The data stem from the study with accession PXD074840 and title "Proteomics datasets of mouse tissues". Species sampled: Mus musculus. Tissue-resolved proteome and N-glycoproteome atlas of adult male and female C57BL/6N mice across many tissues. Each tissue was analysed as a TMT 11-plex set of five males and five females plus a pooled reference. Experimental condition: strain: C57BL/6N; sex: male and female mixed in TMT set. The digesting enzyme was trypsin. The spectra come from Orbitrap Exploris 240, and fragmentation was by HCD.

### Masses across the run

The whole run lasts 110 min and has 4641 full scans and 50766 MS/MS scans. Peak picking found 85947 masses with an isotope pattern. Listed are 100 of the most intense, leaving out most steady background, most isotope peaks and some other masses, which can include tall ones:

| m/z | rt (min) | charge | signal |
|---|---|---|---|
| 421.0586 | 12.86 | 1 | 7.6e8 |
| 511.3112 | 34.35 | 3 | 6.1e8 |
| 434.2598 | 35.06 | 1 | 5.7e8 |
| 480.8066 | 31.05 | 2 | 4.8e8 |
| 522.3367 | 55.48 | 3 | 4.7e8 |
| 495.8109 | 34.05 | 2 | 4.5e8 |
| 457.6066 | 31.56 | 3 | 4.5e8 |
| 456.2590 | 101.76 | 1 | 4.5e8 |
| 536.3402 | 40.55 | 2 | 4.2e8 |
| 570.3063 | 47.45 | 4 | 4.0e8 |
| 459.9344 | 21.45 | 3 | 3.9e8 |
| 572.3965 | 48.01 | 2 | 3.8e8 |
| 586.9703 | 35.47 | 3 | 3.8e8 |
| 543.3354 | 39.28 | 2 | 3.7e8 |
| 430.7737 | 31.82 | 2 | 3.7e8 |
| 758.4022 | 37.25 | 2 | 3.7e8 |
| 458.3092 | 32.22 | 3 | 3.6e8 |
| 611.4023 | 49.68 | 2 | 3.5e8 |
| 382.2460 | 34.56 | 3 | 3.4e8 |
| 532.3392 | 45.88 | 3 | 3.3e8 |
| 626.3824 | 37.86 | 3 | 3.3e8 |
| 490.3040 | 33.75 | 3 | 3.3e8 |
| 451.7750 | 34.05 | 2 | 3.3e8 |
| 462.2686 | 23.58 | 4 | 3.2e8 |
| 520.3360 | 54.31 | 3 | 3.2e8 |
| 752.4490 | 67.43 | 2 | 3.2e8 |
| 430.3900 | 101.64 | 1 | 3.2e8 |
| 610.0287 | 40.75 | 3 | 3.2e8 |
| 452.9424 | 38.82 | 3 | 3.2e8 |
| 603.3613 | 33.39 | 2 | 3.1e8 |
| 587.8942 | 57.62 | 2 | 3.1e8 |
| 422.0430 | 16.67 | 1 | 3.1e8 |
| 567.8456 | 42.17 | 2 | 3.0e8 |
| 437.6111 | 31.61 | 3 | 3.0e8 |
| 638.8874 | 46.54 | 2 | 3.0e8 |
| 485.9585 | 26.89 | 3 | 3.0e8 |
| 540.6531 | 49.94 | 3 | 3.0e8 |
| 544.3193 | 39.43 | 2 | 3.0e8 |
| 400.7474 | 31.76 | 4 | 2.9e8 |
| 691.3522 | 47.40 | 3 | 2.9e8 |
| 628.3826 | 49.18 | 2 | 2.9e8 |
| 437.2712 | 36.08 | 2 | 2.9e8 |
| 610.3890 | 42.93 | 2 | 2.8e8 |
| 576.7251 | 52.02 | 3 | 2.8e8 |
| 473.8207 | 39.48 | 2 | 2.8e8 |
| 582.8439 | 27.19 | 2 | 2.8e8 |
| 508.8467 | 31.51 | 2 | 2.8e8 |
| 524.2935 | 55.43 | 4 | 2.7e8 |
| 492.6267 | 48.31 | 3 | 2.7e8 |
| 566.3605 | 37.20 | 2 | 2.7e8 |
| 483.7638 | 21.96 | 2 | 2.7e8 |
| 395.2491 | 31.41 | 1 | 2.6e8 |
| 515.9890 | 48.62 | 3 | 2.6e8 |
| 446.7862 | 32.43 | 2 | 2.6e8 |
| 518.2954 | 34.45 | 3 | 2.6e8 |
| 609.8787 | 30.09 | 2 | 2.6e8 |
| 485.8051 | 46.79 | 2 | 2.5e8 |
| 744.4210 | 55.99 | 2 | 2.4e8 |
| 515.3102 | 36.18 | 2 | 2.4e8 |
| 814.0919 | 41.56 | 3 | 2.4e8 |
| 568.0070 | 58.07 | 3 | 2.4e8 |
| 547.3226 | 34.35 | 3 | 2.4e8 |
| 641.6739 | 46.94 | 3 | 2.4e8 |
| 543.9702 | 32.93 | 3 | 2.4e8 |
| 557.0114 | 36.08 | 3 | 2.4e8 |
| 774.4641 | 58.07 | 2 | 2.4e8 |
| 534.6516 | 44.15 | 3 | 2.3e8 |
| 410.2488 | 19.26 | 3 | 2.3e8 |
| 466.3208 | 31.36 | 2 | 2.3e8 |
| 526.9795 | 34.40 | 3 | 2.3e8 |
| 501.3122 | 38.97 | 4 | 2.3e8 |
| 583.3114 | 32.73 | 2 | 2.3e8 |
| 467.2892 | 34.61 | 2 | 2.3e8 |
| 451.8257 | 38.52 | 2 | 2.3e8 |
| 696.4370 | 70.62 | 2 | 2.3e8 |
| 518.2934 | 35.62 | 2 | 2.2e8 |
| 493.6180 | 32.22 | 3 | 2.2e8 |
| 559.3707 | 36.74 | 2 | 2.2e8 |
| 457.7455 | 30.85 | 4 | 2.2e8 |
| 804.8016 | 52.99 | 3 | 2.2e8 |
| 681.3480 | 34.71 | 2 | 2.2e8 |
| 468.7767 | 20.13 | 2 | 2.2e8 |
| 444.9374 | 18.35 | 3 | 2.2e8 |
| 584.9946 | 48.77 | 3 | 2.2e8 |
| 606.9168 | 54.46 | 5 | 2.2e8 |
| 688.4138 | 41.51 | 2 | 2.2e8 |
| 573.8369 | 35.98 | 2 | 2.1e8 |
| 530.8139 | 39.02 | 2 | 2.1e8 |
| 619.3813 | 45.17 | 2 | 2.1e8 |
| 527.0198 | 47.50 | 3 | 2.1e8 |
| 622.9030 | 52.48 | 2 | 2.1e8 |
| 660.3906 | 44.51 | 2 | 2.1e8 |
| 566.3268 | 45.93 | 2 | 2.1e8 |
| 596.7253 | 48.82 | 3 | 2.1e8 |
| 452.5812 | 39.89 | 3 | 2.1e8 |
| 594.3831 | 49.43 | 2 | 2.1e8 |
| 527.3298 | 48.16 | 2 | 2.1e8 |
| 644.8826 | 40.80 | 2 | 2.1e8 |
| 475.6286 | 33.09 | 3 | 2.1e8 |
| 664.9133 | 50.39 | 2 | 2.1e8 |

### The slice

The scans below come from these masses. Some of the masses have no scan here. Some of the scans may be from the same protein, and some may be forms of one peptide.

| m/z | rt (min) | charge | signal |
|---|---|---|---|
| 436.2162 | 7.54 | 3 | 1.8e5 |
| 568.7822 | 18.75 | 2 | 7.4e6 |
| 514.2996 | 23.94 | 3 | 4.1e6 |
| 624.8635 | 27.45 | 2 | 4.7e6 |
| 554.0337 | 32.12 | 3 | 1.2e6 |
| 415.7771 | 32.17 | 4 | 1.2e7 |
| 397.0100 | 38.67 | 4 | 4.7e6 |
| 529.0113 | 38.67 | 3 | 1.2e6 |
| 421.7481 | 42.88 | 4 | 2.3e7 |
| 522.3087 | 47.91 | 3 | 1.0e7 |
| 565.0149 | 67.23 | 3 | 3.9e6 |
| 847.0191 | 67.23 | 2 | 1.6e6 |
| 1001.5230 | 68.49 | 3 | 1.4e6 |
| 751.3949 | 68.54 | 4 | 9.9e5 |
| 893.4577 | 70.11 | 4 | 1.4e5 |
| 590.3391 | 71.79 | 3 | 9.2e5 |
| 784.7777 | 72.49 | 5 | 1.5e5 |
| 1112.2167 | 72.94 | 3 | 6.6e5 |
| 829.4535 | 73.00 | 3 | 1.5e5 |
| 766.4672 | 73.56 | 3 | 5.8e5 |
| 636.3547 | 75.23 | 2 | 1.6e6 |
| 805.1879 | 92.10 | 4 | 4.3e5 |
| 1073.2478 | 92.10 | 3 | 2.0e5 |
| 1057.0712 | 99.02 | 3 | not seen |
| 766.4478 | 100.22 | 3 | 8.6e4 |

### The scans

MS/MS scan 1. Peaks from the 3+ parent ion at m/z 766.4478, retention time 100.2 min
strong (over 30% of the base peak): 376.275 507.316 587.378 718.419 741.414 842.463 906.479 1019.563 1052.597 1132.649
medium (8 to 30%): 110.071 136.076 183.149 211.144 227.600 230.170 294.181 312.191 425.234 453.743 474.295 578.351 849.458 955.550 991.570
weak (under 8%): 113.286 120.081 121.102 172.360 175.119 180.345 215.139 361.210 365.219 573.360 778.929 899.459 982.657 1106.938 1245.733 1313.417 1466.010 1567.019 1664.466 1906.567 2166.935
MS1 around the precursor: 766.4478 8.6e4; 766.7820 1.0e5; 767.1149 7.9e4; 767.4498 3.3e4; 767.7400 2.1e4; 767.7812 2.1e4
Hits:
1) [TMT6plex]-MLLMMGLLLPLTYAMK[TMT6plex], 99%
Annotation: 376.275 is y1; 507.316 is y2; 578.351 is y3; 741.414 is y4; 842.463 is y5; 955.550 is y6; 1052.597 is y7; 361.210 is b1; 474.295 is b2; 587.378 is b3; 718.419 is b4; 849.458 is b5; 906.479 is b6; 1019.563 is b7; 1132.649 is b8; 1245.733 is b9; 991.570 is a7; 183.149 is int. LP-CO; 211.144 is int. LP; 215.139 is int. LT; 294.181 is int. PLT-H2O; 312.191 is int. PLT; 136.076 is immonium Y; 230.170 is cleaved tag

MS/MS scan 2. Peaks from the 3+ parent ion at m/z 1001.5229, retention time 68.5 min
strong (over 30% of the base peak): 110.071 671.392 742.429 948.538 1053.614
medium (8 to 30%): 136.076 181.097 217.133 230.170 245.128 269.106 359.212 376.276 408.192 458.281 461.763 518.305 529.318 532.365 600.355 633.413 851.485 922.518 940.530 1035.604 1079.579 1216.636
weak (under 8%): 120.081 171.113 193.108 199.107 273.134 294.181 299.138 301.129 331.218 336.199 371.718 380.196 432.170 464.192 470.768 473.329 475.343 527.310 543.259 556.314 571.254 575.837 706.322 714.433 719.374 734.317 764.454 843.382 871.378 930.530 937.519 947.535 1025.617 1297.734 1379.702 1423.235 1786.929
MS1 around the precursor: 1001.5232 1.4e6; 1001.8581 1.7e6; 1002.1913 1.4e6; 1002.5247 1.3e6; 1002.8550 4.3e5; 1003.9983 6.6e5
Hits:
1) [TMT6plex]-EVAAAAPTLPFYYYHMPSMTGVK[TMT6plex], 99%
Annotation: 376.276 is y1; 475.343 is y2; 532.365 is y3; 633.413 is y4; 764.454 is y5; 851.485 is y6; 948.538 is y7; 1079.579 is y8; 1216.636 is y9; 1379.702 is y10; 359.212 is b1; 458.281 is b2; 529.318 is b3; 600.355 is b4; 671.392 is b5; 742.429 is b6; 940.530 is b8; 1053.614 is b9; 1297.734 is b11; 1786.929 is b14; 930.530 is y7-H2O; 922.518 is b8-H2O; 1035.604 is b9-H2O; 331.218 is a1; 714.433 is a6; 1025.617 is a9; 171.113 is int. VA; 181.097 is int. PT-H2O; 199.107 is int. PT; 217.133 is int. PF-CO; 245.128 is int. PF; 269.106 is int. HM; 273.134 is int. YH-CO; 301.129 is int. YH; 408.192 is int. PFY; 432.170 is int. YHM; 464.192 is int. YYH; 556.314 is int. PTLPF; 571.254 is int. PFYY; 719.374 is int. PTLPFY; 734.317 is int. PFYYY; 871.378 is int. PFYYYH; 110.071 is immonium H; 120.081 is immonium F; 136.076 is immonium Y; 230.170 is cleaved tag

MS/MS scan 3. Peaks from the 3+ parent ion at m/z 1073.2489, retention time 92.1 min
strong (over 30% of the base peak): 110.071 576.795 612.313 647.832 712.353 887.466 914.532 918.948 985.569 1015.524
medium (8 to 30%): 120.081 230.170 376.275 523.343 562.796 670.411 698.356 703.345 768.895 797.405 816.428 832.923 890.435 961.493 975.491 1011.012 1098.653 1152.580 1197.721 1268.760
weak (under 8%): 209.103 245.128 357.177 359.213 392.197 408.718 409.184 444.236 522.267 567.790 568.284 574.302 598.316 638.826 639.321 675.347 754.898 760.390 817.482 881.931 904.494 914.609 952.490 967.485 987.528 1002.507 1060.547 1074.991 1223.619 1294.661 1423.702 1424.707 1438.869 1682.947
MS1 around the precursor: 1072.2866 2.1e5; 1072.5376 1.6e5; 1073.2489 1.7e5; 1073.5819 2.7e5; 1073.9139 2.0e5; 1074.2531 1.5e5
Hits:
1) [TMT6plex]-ESQELAQHAAEIGADGIAVIAPFFFK[TMT6plex], 99%
Annotation: 376.275 is y1; 523.343 is y2; 670.411 is y3; 817.482 is y4; 914.532 is y5; 985.569 is y6; 1098.653 is y7; 1197.721 is y8; 1268.760 is y9; 1438.869 is y11; 359.213 is b1; 574.302 is b3; 703.345 is b4; 816.428 is b5; 887.466 is b6; 1015.524 is b7; 1152.580 is b8; 576.795 is b8++; 1223.619 is b9; 612.313 is b9++; 1294.661 is b10; 647.832 is b10++; 1423.702 is b11; 712.353 is b11++; 768.895 is b12++; 797.405 is b13++; 832.923 is b14++; 890.435 is b15++; 918.948 is b16++; 975.491 is b17++; 1011.012 is b18++; 1060.547 is b19++; 567.790 is b8-H2O++; 568.284 is b8-NH3++; 638.826 is b10-H2O++; 639.321 is b10-NH3++; 881.931 is b15-NH3++; 675.347 is a4; 987.528 is a7; 209.103 is int. HA; 245.128 is int. PF; 357.177 is int. IGAD; 392.197 is int. PFF; 409.184 is int. HAAE; 110.071 is immonium H; 120.081 is immonium F; 230.170 is cleaved tag; 1424.707 is b11 M+1

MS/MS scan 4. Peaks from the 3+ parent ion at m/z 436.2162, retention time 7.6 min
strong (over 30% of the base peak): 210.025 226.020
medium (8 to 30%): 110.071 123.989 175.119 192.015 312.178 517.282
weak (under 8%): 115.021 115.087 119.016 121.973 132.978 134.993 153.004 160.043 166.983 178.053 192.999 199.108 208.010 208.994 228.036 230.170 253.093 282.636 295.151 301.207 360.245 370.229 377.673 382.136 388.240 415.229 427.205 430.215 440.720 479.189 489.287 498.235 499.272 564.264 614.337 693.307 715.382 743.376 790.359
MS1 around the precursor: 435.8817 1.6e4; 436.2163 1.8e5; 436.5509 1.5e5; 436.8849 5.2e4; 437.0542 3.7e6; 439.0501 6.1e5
Hits:
1) [TMT6plex]-ASEPEHDHR, 99%
Annotation: 175.119 is y1; 312.178 is y2; 427.205 is y3; 564.264 is y4; 282.636 is y4++; 693.307 is y5; 790.359 is y6; 301.207 is b1; 388.240 is b2; 517.282 is b3; 614.337 is b4; 743.376 is b5; 440.720 is b6++; 498.235 is b7++; 295.151 is y2-NH3; 370.229 is b2-H2O; 499.272 is b3-H2O; 360.245 is a2; 489.287 is a3; 715.382 is a5; 430.215 is parent-H2O+++; 382.136 is int. EHD; 479.189 is int. PEHD; 110.071 is immonium H; 230.170 is cleaved tag

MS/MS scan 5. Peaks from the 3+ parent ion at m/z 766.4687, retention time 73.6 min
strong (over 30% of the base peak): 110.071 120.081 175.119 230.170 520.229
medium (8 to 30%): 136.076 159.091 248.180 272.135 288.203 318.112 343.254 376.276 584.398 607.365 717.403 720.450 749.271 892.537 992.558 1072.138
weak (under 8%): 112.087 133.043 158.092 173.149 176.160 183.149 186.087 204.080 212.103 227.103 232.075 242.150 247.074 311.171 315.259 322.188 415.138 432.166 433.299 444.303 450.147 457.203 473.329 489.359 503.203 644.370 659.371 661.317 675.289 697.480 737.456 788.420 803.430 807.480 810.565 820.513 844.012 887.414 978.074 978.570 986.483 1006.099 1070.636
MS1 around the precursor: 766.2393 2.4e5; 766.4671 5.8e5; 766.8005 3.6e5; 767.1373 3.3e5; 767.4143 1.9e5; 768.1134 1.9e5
Hits:
1) [TMT6plex]-IIQLLVQEK[TMT6plex]DLEEIR, 90%
Annotation: 175.119 is y1; 288.203 is y2; 659.371 is y5; 978.074 is y14++; 343.254 is b1; 584.398 is b3; 697.480 is b4; 810.565 is b5; 158.092 is y1-NH3; 315.259 is a1; 112.087 is immonium R-NH3; 230.170 is cleaved tag; 978.570 is y14++ M+1

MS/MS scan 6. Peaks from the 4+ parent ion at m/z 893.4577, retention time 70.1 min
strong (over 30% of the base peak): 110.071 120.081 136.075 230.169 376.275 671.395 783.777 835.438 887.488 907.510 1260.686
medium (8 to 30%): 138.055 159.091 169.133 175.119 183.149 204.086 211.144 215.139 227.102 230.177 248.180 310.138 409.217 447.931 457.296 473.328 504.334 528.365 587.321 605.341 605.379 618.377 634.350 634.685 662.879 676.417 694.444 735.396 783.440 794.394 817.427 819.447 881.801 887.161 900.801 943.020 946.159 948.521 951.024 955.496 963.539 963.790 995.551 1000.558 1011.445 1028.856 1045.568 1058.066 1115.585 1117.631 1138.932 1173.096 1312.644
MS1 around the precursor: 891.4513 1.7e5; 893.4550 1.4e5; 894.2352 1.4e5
Hits:
1) [TMT6plex]-DLEFTIYDDDDVSPFLDGLEERPQRK[TMT6plex], 90%
Annotation: 376.275 is y1; 457.296 is y5++; 671.395 is y9++; 447.931 is y9+++; 907.510 is y13++; 605.341 is y13+++; 951.024 is y14++; 634.350 is y14+++; 1000.558 is y15++; 1058.066 is y16++; 1115.585 is y17++; 1173.096 is y18++; 587.321 is b3; 835.438 is b5; 948.521 is b6; 662.879 is y9-NH3++; 817.427 is b5-H2O; 215.139 is int. TI; 120.081 is immonium F; 136.075 is immonium Y; 230.169 is cleaved tag; 634.685 is y14+++ M+1

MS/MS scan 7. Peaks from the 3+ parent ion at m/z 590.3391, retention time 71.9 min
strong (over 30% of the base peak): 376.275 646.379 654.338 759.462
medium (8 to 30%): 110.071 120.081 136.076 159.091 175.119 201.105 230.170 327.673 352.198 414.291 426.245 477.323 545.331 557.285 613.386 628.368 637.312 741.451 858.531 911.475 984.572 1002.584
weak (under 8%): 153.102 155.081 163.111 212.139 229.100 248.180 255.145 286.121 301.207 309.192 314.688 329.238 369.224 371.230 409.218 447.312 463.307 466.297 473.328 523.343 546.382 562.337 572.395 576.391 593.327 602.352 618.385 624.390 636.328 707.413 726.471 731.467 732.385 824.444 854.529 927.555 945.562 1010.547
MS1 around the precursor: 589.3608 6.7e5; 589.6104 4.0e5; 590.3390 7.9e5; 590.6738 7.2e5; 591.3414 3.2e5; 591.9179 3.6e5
Hits:
1) [TMT6plex]-AIMTLVSGIPMGPPR, 99%
Annotation: 175.119 is y1; 369.224 is y3; 426.245 is y4; 557.285 is y5; 654.338 is y6; 327.673 is y6++; 824.444 is y8; 911.475 is y9; 1010.547 is y10; 301.207 is b1; 414.291 is b2; 545.331 is b3; 646.379 is b4; 759.462 is b5; 858.531 is b6; 945.562 is b7; 1002.584 is b8; 255.145 is y2-NH3; 352.198 is y3-NH3; 409.218 is y4-NH3; 637.312 is y6-NH3; 628.368 is b4-H2O; 741.451 is b5-H2O; 927.555 is b7-H2O; 984.572 is b8-H2O; 618.385 is a4; 731.467 is a5; 155.081 is int. GP; 201.105 is int. PM-CO; 229.100 is int. PM; 286.121 is int. PMG; 230.170 is cleaved tag

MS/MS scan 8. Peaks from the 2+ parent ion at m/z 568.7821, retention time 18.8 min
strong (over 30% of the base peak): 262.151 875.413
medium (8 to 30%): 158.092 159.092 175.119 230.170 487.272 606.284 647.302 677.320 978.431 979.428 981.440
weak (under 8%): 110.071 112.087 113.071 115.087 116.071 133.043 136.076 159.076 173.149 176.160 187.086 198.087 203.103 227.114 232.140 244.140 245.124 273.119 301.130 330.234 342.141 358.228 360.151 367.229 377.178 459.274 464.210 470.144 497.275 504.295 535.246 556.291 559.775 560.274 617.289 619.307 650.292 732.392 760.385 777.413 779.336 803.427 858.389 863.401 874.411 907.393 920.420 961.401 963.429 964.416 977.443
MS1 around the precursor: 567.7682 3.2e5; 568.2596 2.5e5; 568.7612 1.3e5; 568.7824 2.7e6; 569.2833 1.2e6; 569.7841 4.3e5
Hits:
1) [TMT6plex]-QEC[Carbamidomethyl]LDSR, 99%
Annotation: 175.119 is y1; 262.151 is y2; 377.178 is y3; 650.292 is y5; 779.336 is y6; 358.228 is b1; 487.272 is b2; 647.302 is b3; 760.385 is b4; 875.413 is b5; 158.092 is y1-NH3; 244.140 is y2-H2O; 245.124 is y2-NH3; 360.151 is y3-NH3; 858.389 is b5-NH3; 330.234 is a1; 459.274 is a2; 619.307 is a3; 732.392 is a4; 559.775 is parent-H2O++; 560.274 is parent-NH3++; 112.087 is immonium R-NH3; 133.043 is immonium C(cam); 230.170 is cleaved tag

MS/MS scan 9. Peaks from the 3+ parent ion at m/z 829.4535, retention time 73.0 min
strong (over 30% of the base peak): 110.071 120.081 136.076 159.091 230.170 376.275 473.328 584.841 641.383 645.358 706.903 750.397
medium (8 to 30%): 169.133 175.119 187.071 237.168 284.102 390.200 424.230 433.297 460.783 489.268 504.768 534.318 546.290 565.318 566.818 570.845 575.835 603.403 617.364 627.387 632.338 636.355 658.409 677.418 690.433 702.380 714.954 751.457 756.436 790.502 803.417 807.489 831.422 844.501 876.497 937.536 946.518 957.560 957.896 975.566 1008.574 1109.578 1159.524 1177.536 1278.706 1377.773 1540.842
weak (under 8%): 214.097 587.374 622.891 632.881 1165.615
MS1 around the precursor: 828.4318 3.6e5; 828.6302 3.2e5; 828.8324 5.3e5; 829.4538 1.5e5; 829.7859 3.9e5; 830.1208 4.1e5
Hits:
1) [TMT6plex]-FSTANPVYVGNVAWAHILAAR, 99%
Annotation: 175.119 is y1; 751.457 is y7; 937.536 is y8; 1008.574 is y9; 1278.706 is y12; 1377.773 is y13; 1540.842 is y14; 565.318 is b3; 636.355 is b4; 750.397 is b5; 946.518 is b7; 1109.578 is b8; 110.071 is immonium H; 120.081 is immonium F; 136.076 is immonium Y; 159.091 is immonium W; 230.170 is cleaved tag

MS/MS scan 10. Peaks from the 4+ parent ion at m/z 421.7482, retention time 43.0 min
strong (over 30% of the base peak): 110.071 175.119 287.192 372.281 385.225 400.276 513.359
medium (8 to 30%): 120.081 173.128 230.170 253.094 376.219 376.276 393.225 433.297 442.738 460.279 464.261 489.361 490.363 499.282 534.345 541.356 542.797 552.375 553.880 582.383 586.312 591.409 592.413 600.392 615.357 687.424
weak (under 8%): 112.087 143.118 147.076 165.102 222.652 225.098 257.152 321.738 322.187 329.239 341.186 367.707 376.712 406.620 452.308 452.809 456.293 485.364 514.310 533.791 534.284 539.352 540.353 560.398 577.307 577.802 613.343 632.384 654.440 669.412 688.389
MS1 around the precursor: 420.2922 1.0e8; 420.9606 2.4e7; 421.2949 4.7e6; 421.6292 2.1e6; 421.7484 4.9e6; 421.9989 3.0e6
Hits:
1) [TMT6plex]-GLLSSLDHTSIRR, 99%
Annotation: 175.119 is y1; 632.384 is y5; 385.225 is y6++; 257.152 is y6+++; 442.738 is y7++; 499.282 is y8++; 542.797 is y9++; 586.312 is y10++; 287.192 is b1; 400.276 is b2; 513.359 is b3; 600.392 is b4; 687.424 is b5; 514.310 is y4-NH3; 615.357 is y5-NH3; 376.219 is y6-H2O++; 376.712 is y6-NH3++; 533.791 is y9-H2O++; 534.284 is y9-NH3++; 577.307 is y10-H2O++; 577.802 is y10-NH3++; 582.383 is b4-H2O; 669.412 is b5-H2O; 372.281 is a2; 485.364 is a3; 225.098 is int. DH-CO; 253.094 is int. DH; 110.071 is immonium H; 112.087 is immonium R-NH3; 230.170 is cleaved tag

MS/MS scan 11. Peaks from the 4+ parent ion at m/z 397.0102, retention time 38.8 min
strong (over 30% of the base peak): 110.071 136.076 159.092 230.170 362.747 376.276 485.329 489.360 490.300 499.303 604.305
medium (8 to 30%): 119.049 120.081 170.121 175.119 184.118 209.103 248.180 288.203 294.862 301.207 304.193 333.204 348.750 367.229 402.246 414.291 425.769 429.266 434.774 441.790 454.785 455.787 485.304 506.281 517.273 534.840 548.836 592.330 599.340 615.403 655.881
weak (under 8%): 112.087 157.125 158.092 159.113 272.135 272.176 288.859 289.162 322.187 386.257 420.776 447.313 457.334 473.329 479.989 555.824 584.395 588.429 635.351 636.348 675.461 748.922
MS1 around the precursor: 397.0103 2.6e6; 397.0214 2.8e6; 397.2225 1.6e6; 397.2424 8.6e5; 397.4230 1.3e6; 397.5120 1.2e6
Hits:
1) [TMT6plex]-HK[TMT6plex]WSVLK[TMT6plex], 99%
Annotation: 376.276 is y1; 489.360 is y2; 588.429 is y3; 675.461 is y4; 367.229 is b1; 184.118 is b1++; 362.747 is b2++; 455.787 is b3++; 304.193 is b3+++; 499.303 is b4++; 333.204 is b4+++; 548.836 is b5++; 490.300 is b4-H2O++; 110.071 is immonium H; 159.092 is immonium W; 230.170 is cleaved tag

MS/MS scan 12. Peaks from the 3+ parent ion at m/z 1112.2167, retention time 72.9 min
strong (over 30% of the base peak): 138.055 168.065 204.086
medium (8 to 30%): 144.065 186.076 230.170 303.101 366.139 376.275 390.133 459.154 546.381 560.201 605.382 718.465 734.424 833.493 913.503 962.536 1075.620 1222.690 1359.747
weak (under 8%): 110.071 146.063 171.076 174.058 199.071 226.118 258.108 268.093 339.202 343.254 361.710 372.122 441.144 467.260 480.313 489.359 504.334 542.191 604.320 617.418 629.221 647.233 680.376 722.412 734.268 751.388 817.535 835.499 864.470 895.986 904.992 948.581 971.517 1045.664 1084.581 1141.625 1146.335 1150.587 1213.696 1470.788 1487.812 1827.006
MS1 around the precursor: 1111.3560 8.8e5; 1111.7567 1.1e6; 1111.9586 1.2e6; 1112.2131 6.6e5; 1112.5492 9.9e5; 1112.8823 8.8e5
Hits:
1) [Acetyl]-MESSTSSSGSALGAVDPQLQHFIEVETQK[TMT6plex], 99%
Annotation: 376.275 is y1; 504.334 is y2; 605.382 is y3; 734.424 is y4; 833.493 is y5; 962.536 is y6; 1075.620 is y7; 1222.690 is y8; 1359.747 is y9; 680.376 is y9++; 1487.812 is y10; 913.503 is y13++; 1084.581 is y17++; 174.058 is b1; 303.101 is b2; 390.133 is b3; 1470.788 is y10-NH3; 904.992 is y13-NH3++; 372.122 is b3-H2O; 459.154 is b4-H2O; 560.201 is b5-H2O; 647.233 is b6-H2O; 734.268 is b7-H2O; 146.063 is a1; 339.202 is int. PQL; 467.260 is int. PQLQ; 604.320 is int. PQLQH; 751.388 is int. PQLQHF; 110.071 is immonium H; 230.170 is cleaved tag

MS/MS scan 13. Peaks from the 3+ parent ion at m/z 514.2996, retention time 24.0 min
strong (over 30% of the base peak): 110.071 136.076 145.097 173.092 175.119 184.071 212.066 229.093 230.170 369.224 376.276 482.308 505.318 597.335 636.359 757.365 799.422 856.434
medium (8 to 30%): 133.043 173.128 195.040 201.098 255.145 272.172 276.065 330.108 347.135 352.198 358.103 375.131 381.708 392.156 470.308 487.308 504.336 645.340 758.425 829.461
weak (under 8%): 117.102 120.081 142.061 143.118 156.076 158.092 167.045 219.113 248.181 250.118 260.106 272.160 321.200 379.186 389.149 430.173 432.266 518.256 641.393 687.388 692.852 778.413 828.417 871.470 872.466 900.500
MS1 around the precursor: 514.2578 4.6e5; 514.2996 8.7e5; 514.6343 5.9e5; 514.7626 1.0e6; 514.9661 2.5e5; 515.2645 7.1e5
Hits:
1) [TMT6plex]-AQSELAAHQK[TMT6plex], 90%
Annotation: 376.276 is y1; 504.336 is y2; 641.393 is y3; 321.200 is y3++; 645.340 is b4; 758.425 is b5; 829.461 is b6; 900.500 is b7; 487.308 is y2-NH3; 110.071 is immonium H; 230.170 is cleaved tag

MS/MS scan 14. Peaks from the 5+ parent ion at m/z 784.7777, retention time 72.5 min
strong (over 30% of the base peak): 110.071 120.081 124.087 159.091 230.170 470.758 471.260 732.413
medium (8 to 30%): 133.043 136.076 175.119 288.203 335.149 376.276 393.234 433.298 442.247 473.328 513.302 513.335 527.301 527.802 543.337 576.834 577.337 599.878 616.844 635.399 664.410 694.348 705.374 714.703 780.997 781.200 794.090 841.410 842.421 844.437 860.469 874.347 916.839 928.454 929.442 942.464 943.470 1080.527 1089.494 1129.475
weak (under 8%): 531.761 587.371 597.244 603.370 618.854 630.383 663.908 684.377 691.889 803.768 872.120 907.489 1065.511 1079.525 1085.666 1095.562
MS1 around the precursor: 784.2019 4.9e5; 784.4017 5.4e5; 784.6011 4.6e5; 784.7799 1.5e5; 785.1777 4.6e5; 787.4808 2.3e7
Hits:
1) [TMT6plex]-RPYGVGLLIAGYDDMGPHIFQTC[Carbamidomethyl]PSANYFDC[Carbamidomethyl]R, 90%
Annotation: 175.119 is y1; 335.149 is y2; 597.244 is y4; 874.347 is y6; 1129.475 is y9; 1085.666 is b8; 543.337 is b8++; 599.878 is b9++; 635.399 is b10++; 663.908 is b11++; 860.469 is b14++; 714.703 is b18+++; 110.071 is immonium H; 120.081 is immonium F; 133.043 is immonium C(cam); 136.076 is immonium Y; 230.170 is cleaved tag; 664.410 is b11++ M+1

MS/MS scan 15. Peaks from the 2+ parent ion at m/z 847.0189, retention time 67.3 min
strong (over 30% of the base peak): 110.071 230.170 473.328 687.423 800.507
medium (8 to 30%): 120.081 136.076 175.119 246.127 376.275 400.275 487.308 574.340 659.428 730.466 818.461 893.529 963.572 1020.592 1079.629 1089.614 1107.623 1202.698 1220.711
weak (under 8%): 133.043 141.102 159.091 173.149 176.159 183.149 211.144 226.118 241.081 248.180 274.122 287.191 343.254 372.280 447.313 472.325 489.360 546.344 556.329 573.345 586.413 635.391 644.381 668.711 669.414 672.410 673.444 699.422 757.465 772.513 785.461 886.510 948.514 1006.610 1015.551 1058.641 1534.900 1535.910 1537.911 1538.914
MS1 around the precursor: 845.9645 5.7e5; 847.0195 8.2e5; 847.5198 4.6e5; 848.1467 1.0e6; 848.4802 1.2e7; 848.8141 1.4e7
Hits:
1) [TMT6plex]-GLSSLLYGSIPK[TMT6plex], 99%
Annotation: 376.275 is y1; 473.328 is y2; 586.413 is y3; 673.444 is y4; 730.466 is y5; 893.529 is y6; 1006.610 is y7; 287.191 is b1; 400.275 is b2; 487.308 is b3; 574.340 is b4; 687.423 is b5; 800.507 is b6; 963.572 is b7; 1020.592 is b8; 1107.623 is b9; 1220.711 is b10; 556.329 is b4-H2O; 669.414 is b5-H2O; 1089.614 is b9-H2O; 1202.698 is b10-H2O; 372.280 is a2; 546.344 is a4; 659.428 is a5; 772.513 is a6; 1079.629 is a9; 183.149 is int. IP-CO; 211.144 is int. IP; 136.076 is immonium Y; 230.170 is cleaved tag

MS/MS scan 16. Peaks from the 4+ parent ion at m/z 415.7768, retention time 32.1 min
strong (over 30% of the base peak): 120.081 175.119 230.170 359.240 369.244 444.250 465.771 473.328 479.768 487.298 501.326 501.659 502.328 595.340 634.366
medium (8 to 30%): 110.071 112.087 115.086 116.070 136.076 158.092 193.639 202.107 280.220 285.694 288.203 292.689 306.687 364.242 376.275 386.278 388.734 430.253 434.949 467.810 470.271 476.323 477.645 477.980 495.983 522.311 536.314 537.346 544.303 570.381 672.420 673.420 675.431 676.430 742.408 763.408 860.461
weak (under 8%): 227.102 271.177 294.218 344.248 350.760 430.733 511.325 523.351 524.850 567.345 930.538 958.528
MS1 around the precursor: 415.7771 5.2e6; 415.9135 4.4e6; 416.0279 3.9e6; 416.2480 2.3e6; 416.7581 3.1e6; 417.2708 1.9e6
Hits:
1) [TMT6plex]-K[TMT6plex]LAYRPPK[TMT6plex], 99%
Annotation: 376.275 is y1; 473.328 is y2; 570.381 is y3; 285.694 is y3++; 294.218 is b1++; 350.760 is b2++; 386.278 is b3++; 467.810 is b4++; 364.242 is b5+++; 112.087 is immonium R-NH3; 136.076 is immonium Y; 230.170 is cleaved tag
Probable co-eluting peptide: [TMT6plex]-RPEFQALR/3 at m/z 415.91, with 175.119 is y1; 288.203 is y2; 359.240 is y3; 487.298 is y4; 634.366 is y5; 763.408 is y6; 860.461 is y7; 958.528 is b6

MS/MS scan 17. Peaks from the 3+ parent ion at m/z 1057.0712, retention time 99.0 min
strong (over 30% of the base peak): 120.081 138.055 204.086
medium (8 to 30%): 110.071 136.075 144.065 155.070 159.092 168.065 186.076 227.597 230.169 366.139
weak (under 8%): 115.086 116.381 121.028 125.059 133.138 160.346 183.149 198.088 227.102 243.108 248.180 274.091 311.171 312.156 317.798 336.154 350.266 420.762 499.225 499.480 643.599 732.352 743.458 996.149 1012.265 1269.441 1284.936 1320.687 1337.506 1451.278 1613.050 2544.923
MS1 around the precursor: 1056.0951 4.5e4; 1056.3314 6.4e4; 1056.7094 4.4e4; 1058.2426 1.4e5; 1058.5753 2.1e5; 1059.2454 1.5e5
Hits: no reliable match

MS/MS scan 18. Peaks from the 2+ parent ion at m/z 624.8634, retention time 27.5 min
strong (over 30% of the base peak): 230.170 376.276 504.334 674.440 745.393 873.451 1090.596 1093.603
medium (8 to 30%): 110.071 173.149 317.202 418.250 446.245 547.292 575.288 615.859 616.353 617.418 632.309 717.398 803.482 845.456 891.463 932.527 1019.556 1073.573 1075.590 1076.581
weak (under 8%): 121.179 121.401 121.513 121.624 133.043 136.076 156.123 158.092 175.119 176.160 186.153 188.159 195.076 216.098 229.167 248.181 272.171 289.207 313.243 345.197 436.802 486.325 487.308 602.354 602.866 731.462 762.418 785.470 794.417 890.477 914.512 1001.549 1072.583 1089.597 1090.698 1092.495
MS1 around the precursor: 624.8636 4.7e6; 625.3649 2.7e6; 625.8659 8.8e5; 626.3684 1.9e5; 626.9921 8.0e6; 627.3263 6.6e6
Hits:
1) [TMT6plex]-SEEGLQK[TMT6plex], 99%
Annotation: 376.276 is y1; 504.334 is y2; 617.418 is y3; 674.440 is y4; 803.482 is y5; 932.527 is y6; 317.202 is b1; 446.245 is b2; 575.288 is b3; 632.309 is b4; 745.393 is b5; 873.451 is b6; 486.325 is y2-H2O; 487.308 is y2-NH3; 785.470 is y5-H2O; 914.512 is y6-H2O; 289.207 is a1; 418.250 is a2; 547.292 is a3; 717.398 is a5; 845.456 is a6; 615.859 is parent-H2O++; 616.353 is parent-NH3++; 230.170 is cleaved tag

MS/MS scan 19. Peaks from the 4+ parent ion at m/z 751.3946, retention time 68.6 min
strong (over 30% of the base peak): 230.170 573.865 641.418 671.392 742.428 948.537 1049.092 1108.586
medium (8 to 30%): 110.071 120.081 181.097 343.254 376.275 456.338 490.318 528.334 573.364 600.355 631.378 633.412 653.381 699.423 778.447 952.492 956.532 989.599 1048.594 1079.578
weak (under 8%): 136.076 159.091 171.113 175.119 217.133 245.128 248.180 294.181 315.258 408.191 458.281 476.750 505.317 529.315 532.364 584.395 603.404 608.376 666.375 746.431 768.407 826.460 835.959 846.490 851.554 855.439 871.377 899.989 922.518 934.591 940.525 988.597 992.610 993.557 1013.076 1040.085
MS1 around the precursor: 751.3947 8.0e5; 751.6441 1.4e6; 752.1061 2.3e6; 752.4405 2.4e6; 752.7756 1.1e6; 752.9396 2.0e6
The same neutral mass as scan 2, in a different charge state and at about the same time. The peaks in common include scan 2's b5, b6, b8, y1, y3, y4, y7 and y8.
Hits:
1) [TMT6plex]-EVAAAAPTLPFYYYHMPSMTGVK[TMT6plex], 99%
Annotation: 376.275 is y1; 532.364 is y3; 633.412 is y4; 948.537 is y7; 1079.578 is y8; 458.281 is b2; 529.315 is b3; 600.355 is b4; 671.392 is b5; 742.428 is b6; 940.525 is b8; 653.381 is b5-H2O; 922.518 is b8-H2O; 408.191 is int. PFY; 871.377 is int. PFYYYH; 110.071 is immonium H; 120.081 is immonium F; 136.076 is immonium Y; 230.170 is cleaved tag

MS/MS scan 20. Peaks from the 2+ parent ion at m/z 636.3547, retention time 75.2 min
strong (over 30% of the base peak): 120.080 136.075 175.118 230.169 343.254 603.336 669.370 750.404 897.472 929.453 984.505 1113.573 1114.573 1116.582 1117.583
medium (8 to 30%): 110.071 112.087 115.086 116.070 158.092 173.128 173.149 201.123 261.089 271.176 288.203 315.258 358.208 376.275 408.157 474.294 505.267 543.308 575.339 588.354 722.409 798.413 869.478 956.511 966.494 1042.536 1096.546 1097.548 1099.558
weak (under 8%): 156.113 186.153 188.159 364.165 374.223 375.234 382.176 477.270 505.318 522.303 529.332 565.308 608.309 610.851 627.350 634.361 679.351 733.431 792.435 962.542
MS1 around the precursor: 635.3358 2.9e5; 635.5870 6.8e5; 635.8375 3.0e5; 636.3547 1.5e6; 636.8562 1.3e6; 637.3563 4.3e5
Hits:
1) [TMT6plex]-IMEFFSLR, 99%
Annotation: 175.118 is y1; 288.203 is y2; 375.234 is y3; 522.303 is y4; 669.370 is y5; 798.413 is y6; 929.453 is y7; 343.254 is b1; 474.294 is b2; 603.336 is b3; 750.404 is b4; 897.472 is b5; 984.505 is b6; 158.092 is y1-NH3; 271.176 is y2-NH3; 358.208 is y3-NH3; 966.494 is b6-H2O; 315.258 is a1; 575.339 is a3; 722.409 is a4; 869.478 is a5; 956.511 is a6; 627.350 is parent-H2O++; 173.128 is int. SL-CO; 201.123 is int. SL; 261.089 is int. ME; 364.165 is int. FFS-H2O; 382.176 is int. FFS; 408.157 is int. MEF; 112.087 is immonium R-NH3; 120.080 is immonium F; 230.169 is cleaved tag

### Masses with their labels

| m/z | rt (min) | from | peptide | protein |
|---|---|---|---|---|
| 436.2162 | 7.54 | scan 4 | [TMT6plex]-ASEPEHDHR | Cyc1 |
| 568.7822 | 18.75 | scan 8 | [TMT6plex]-QEC[Carbamidomethyl]LDSR | Psma1 |
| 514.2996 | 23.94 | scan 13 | [TMT6plex]-AQSELAAHQK[TMT6plex] | Psma1 |
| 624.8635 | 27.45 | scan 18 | [TMT6plex]-SEEGLQK[TMT6plex] | Hsd11b1 |
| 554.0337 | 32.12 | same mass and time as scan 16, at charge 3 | [TMT6plex]-K[TMT6plex]LAYRPPK[TMT6plex] | Cyc1 |
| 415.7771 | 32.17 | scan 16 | [TMT6plex]-K[TMT6plex]LAYRPPK[TMT6plex] | Cyc1 |
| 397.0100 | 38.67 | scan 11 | [TMT6plex]-HK[TMT6plex]WSVLK[TMT6plex] | Cyc1 |
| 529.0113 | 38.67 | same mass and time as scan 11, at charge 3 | [TMT6plex]-HK[TMT6plex]WSVLK[TMT6plex] | Cyc1 |
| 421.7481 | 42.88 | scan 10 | [TMT6plex]-GLLSSLDHTSIRR | Cyc1 |
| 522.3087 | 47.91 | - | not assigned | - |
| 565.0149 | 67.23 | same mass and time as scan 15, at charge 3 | [TMT6plex]-GLSSLLYGSIPK[TMT6plex] | Slc25a1 |
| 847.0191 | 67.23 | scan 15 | [TMT6plex]-GLSSLLYGSIPK[TMT6plex] | Slc25a1 |
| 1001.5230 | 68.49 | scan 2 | [TMT6plex]-EVAAAAPTLPFYYYHMPSMTGVK[TMT6plex] | Npl |
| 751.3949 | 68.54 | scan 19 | [TMT6plex]-EVAAAAPTLPFYYYHMPSMTGVK[TMT6plex] | Npl |
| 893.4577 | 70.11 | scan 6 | [TMT6plex]-DLEFTIYDDDDVSPFLDGLEERPQRK[TMT6plex] | Psma1 |
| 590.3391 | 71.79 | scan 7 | [TMT6plex]-AIMTLVSGIPMGPPR | Npl |
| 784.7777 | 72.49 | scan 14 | [TMT6plex]-RPYGVGLLIAGYDDMGPHIFQTC[Carbamidomethyl]PSANYFDC[Carbamidomethyl]R | Psma1 |
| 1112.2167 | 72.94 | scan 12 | [Acetyl]-MESSTSSSGSALGAVDPQLQHFIEVETQK[TMT6plex] | Timm8a1 |
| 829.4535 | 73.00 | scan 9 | [TMT6plex]-FSTANPVYVGNVAWAHILAAR | Hsd3b3 (or a close relative) |
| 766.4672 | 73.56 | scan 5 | [TMT6plex]-IIQLLVQEK[TMT6plex]DLEEIR | Hsd3b3 |
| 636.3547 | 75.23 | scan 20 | [TMT6plex]-IMEFFSLR | Hsd11b1 |
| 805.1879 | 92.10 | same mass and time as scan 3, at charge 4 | [TMT6plex]-ESQELAQHAAEIGADGIAVIAPFFFK[TMT6plex] | Npl |
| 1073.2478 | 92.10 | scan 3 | [TMT6plex]-ESQELAQHAAEIGADGIAVIAPFFFK[TMT6plex] | Npl |
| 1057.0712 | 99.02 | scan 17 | not assigned | - |
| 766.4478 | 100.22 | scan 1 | [TMT6plex]-MLLMMGLLLPLTYAMK[TMT6plex] | Cyc1 |

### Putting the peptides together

- Scans 1, 4, 10, 11 and 16: 5 peptides of Cytochrome c1, heme protein, mitochondrial (Cyc1, Q9D0M3). These scans cover residues 100-112, 277-285, 292-307, 309-315 and 318-325 of its 325 residues.
- Scans 2, 3, 7 and 19: 3 peptides of N-acetylneuraminate lyase (Npl, Q9DCJ9). These scans cover residues 92-117, 130-152 and 268-282 of its 320 residues.
- Scans 5 and 9: 2 peptides of 3 beta-hydroxysteroid dehydrogenase/Delta 5-->4-isomerase type 3 (Hsd3b3, P26150). These scans cover residues 19-33 and 218-238 of its 373 residues. 1 of the peptides could also come from a close relative.
- Scans 6, 8, 13 and 14: 4 peptides of Proteasome subunit alpha type-1 (Psma1, Q9R1P4). These scans cover residues 52-61, 90-96, 126-157 and 218-243 of its 263 residues.
- Scans 18 and 20: 2 peptides of 11-beta-hydroxysteroid dehydrogenase 1 (Hsd11b1, P50172). These scans cover residues 67-73 and 275-282 of its 292 residues.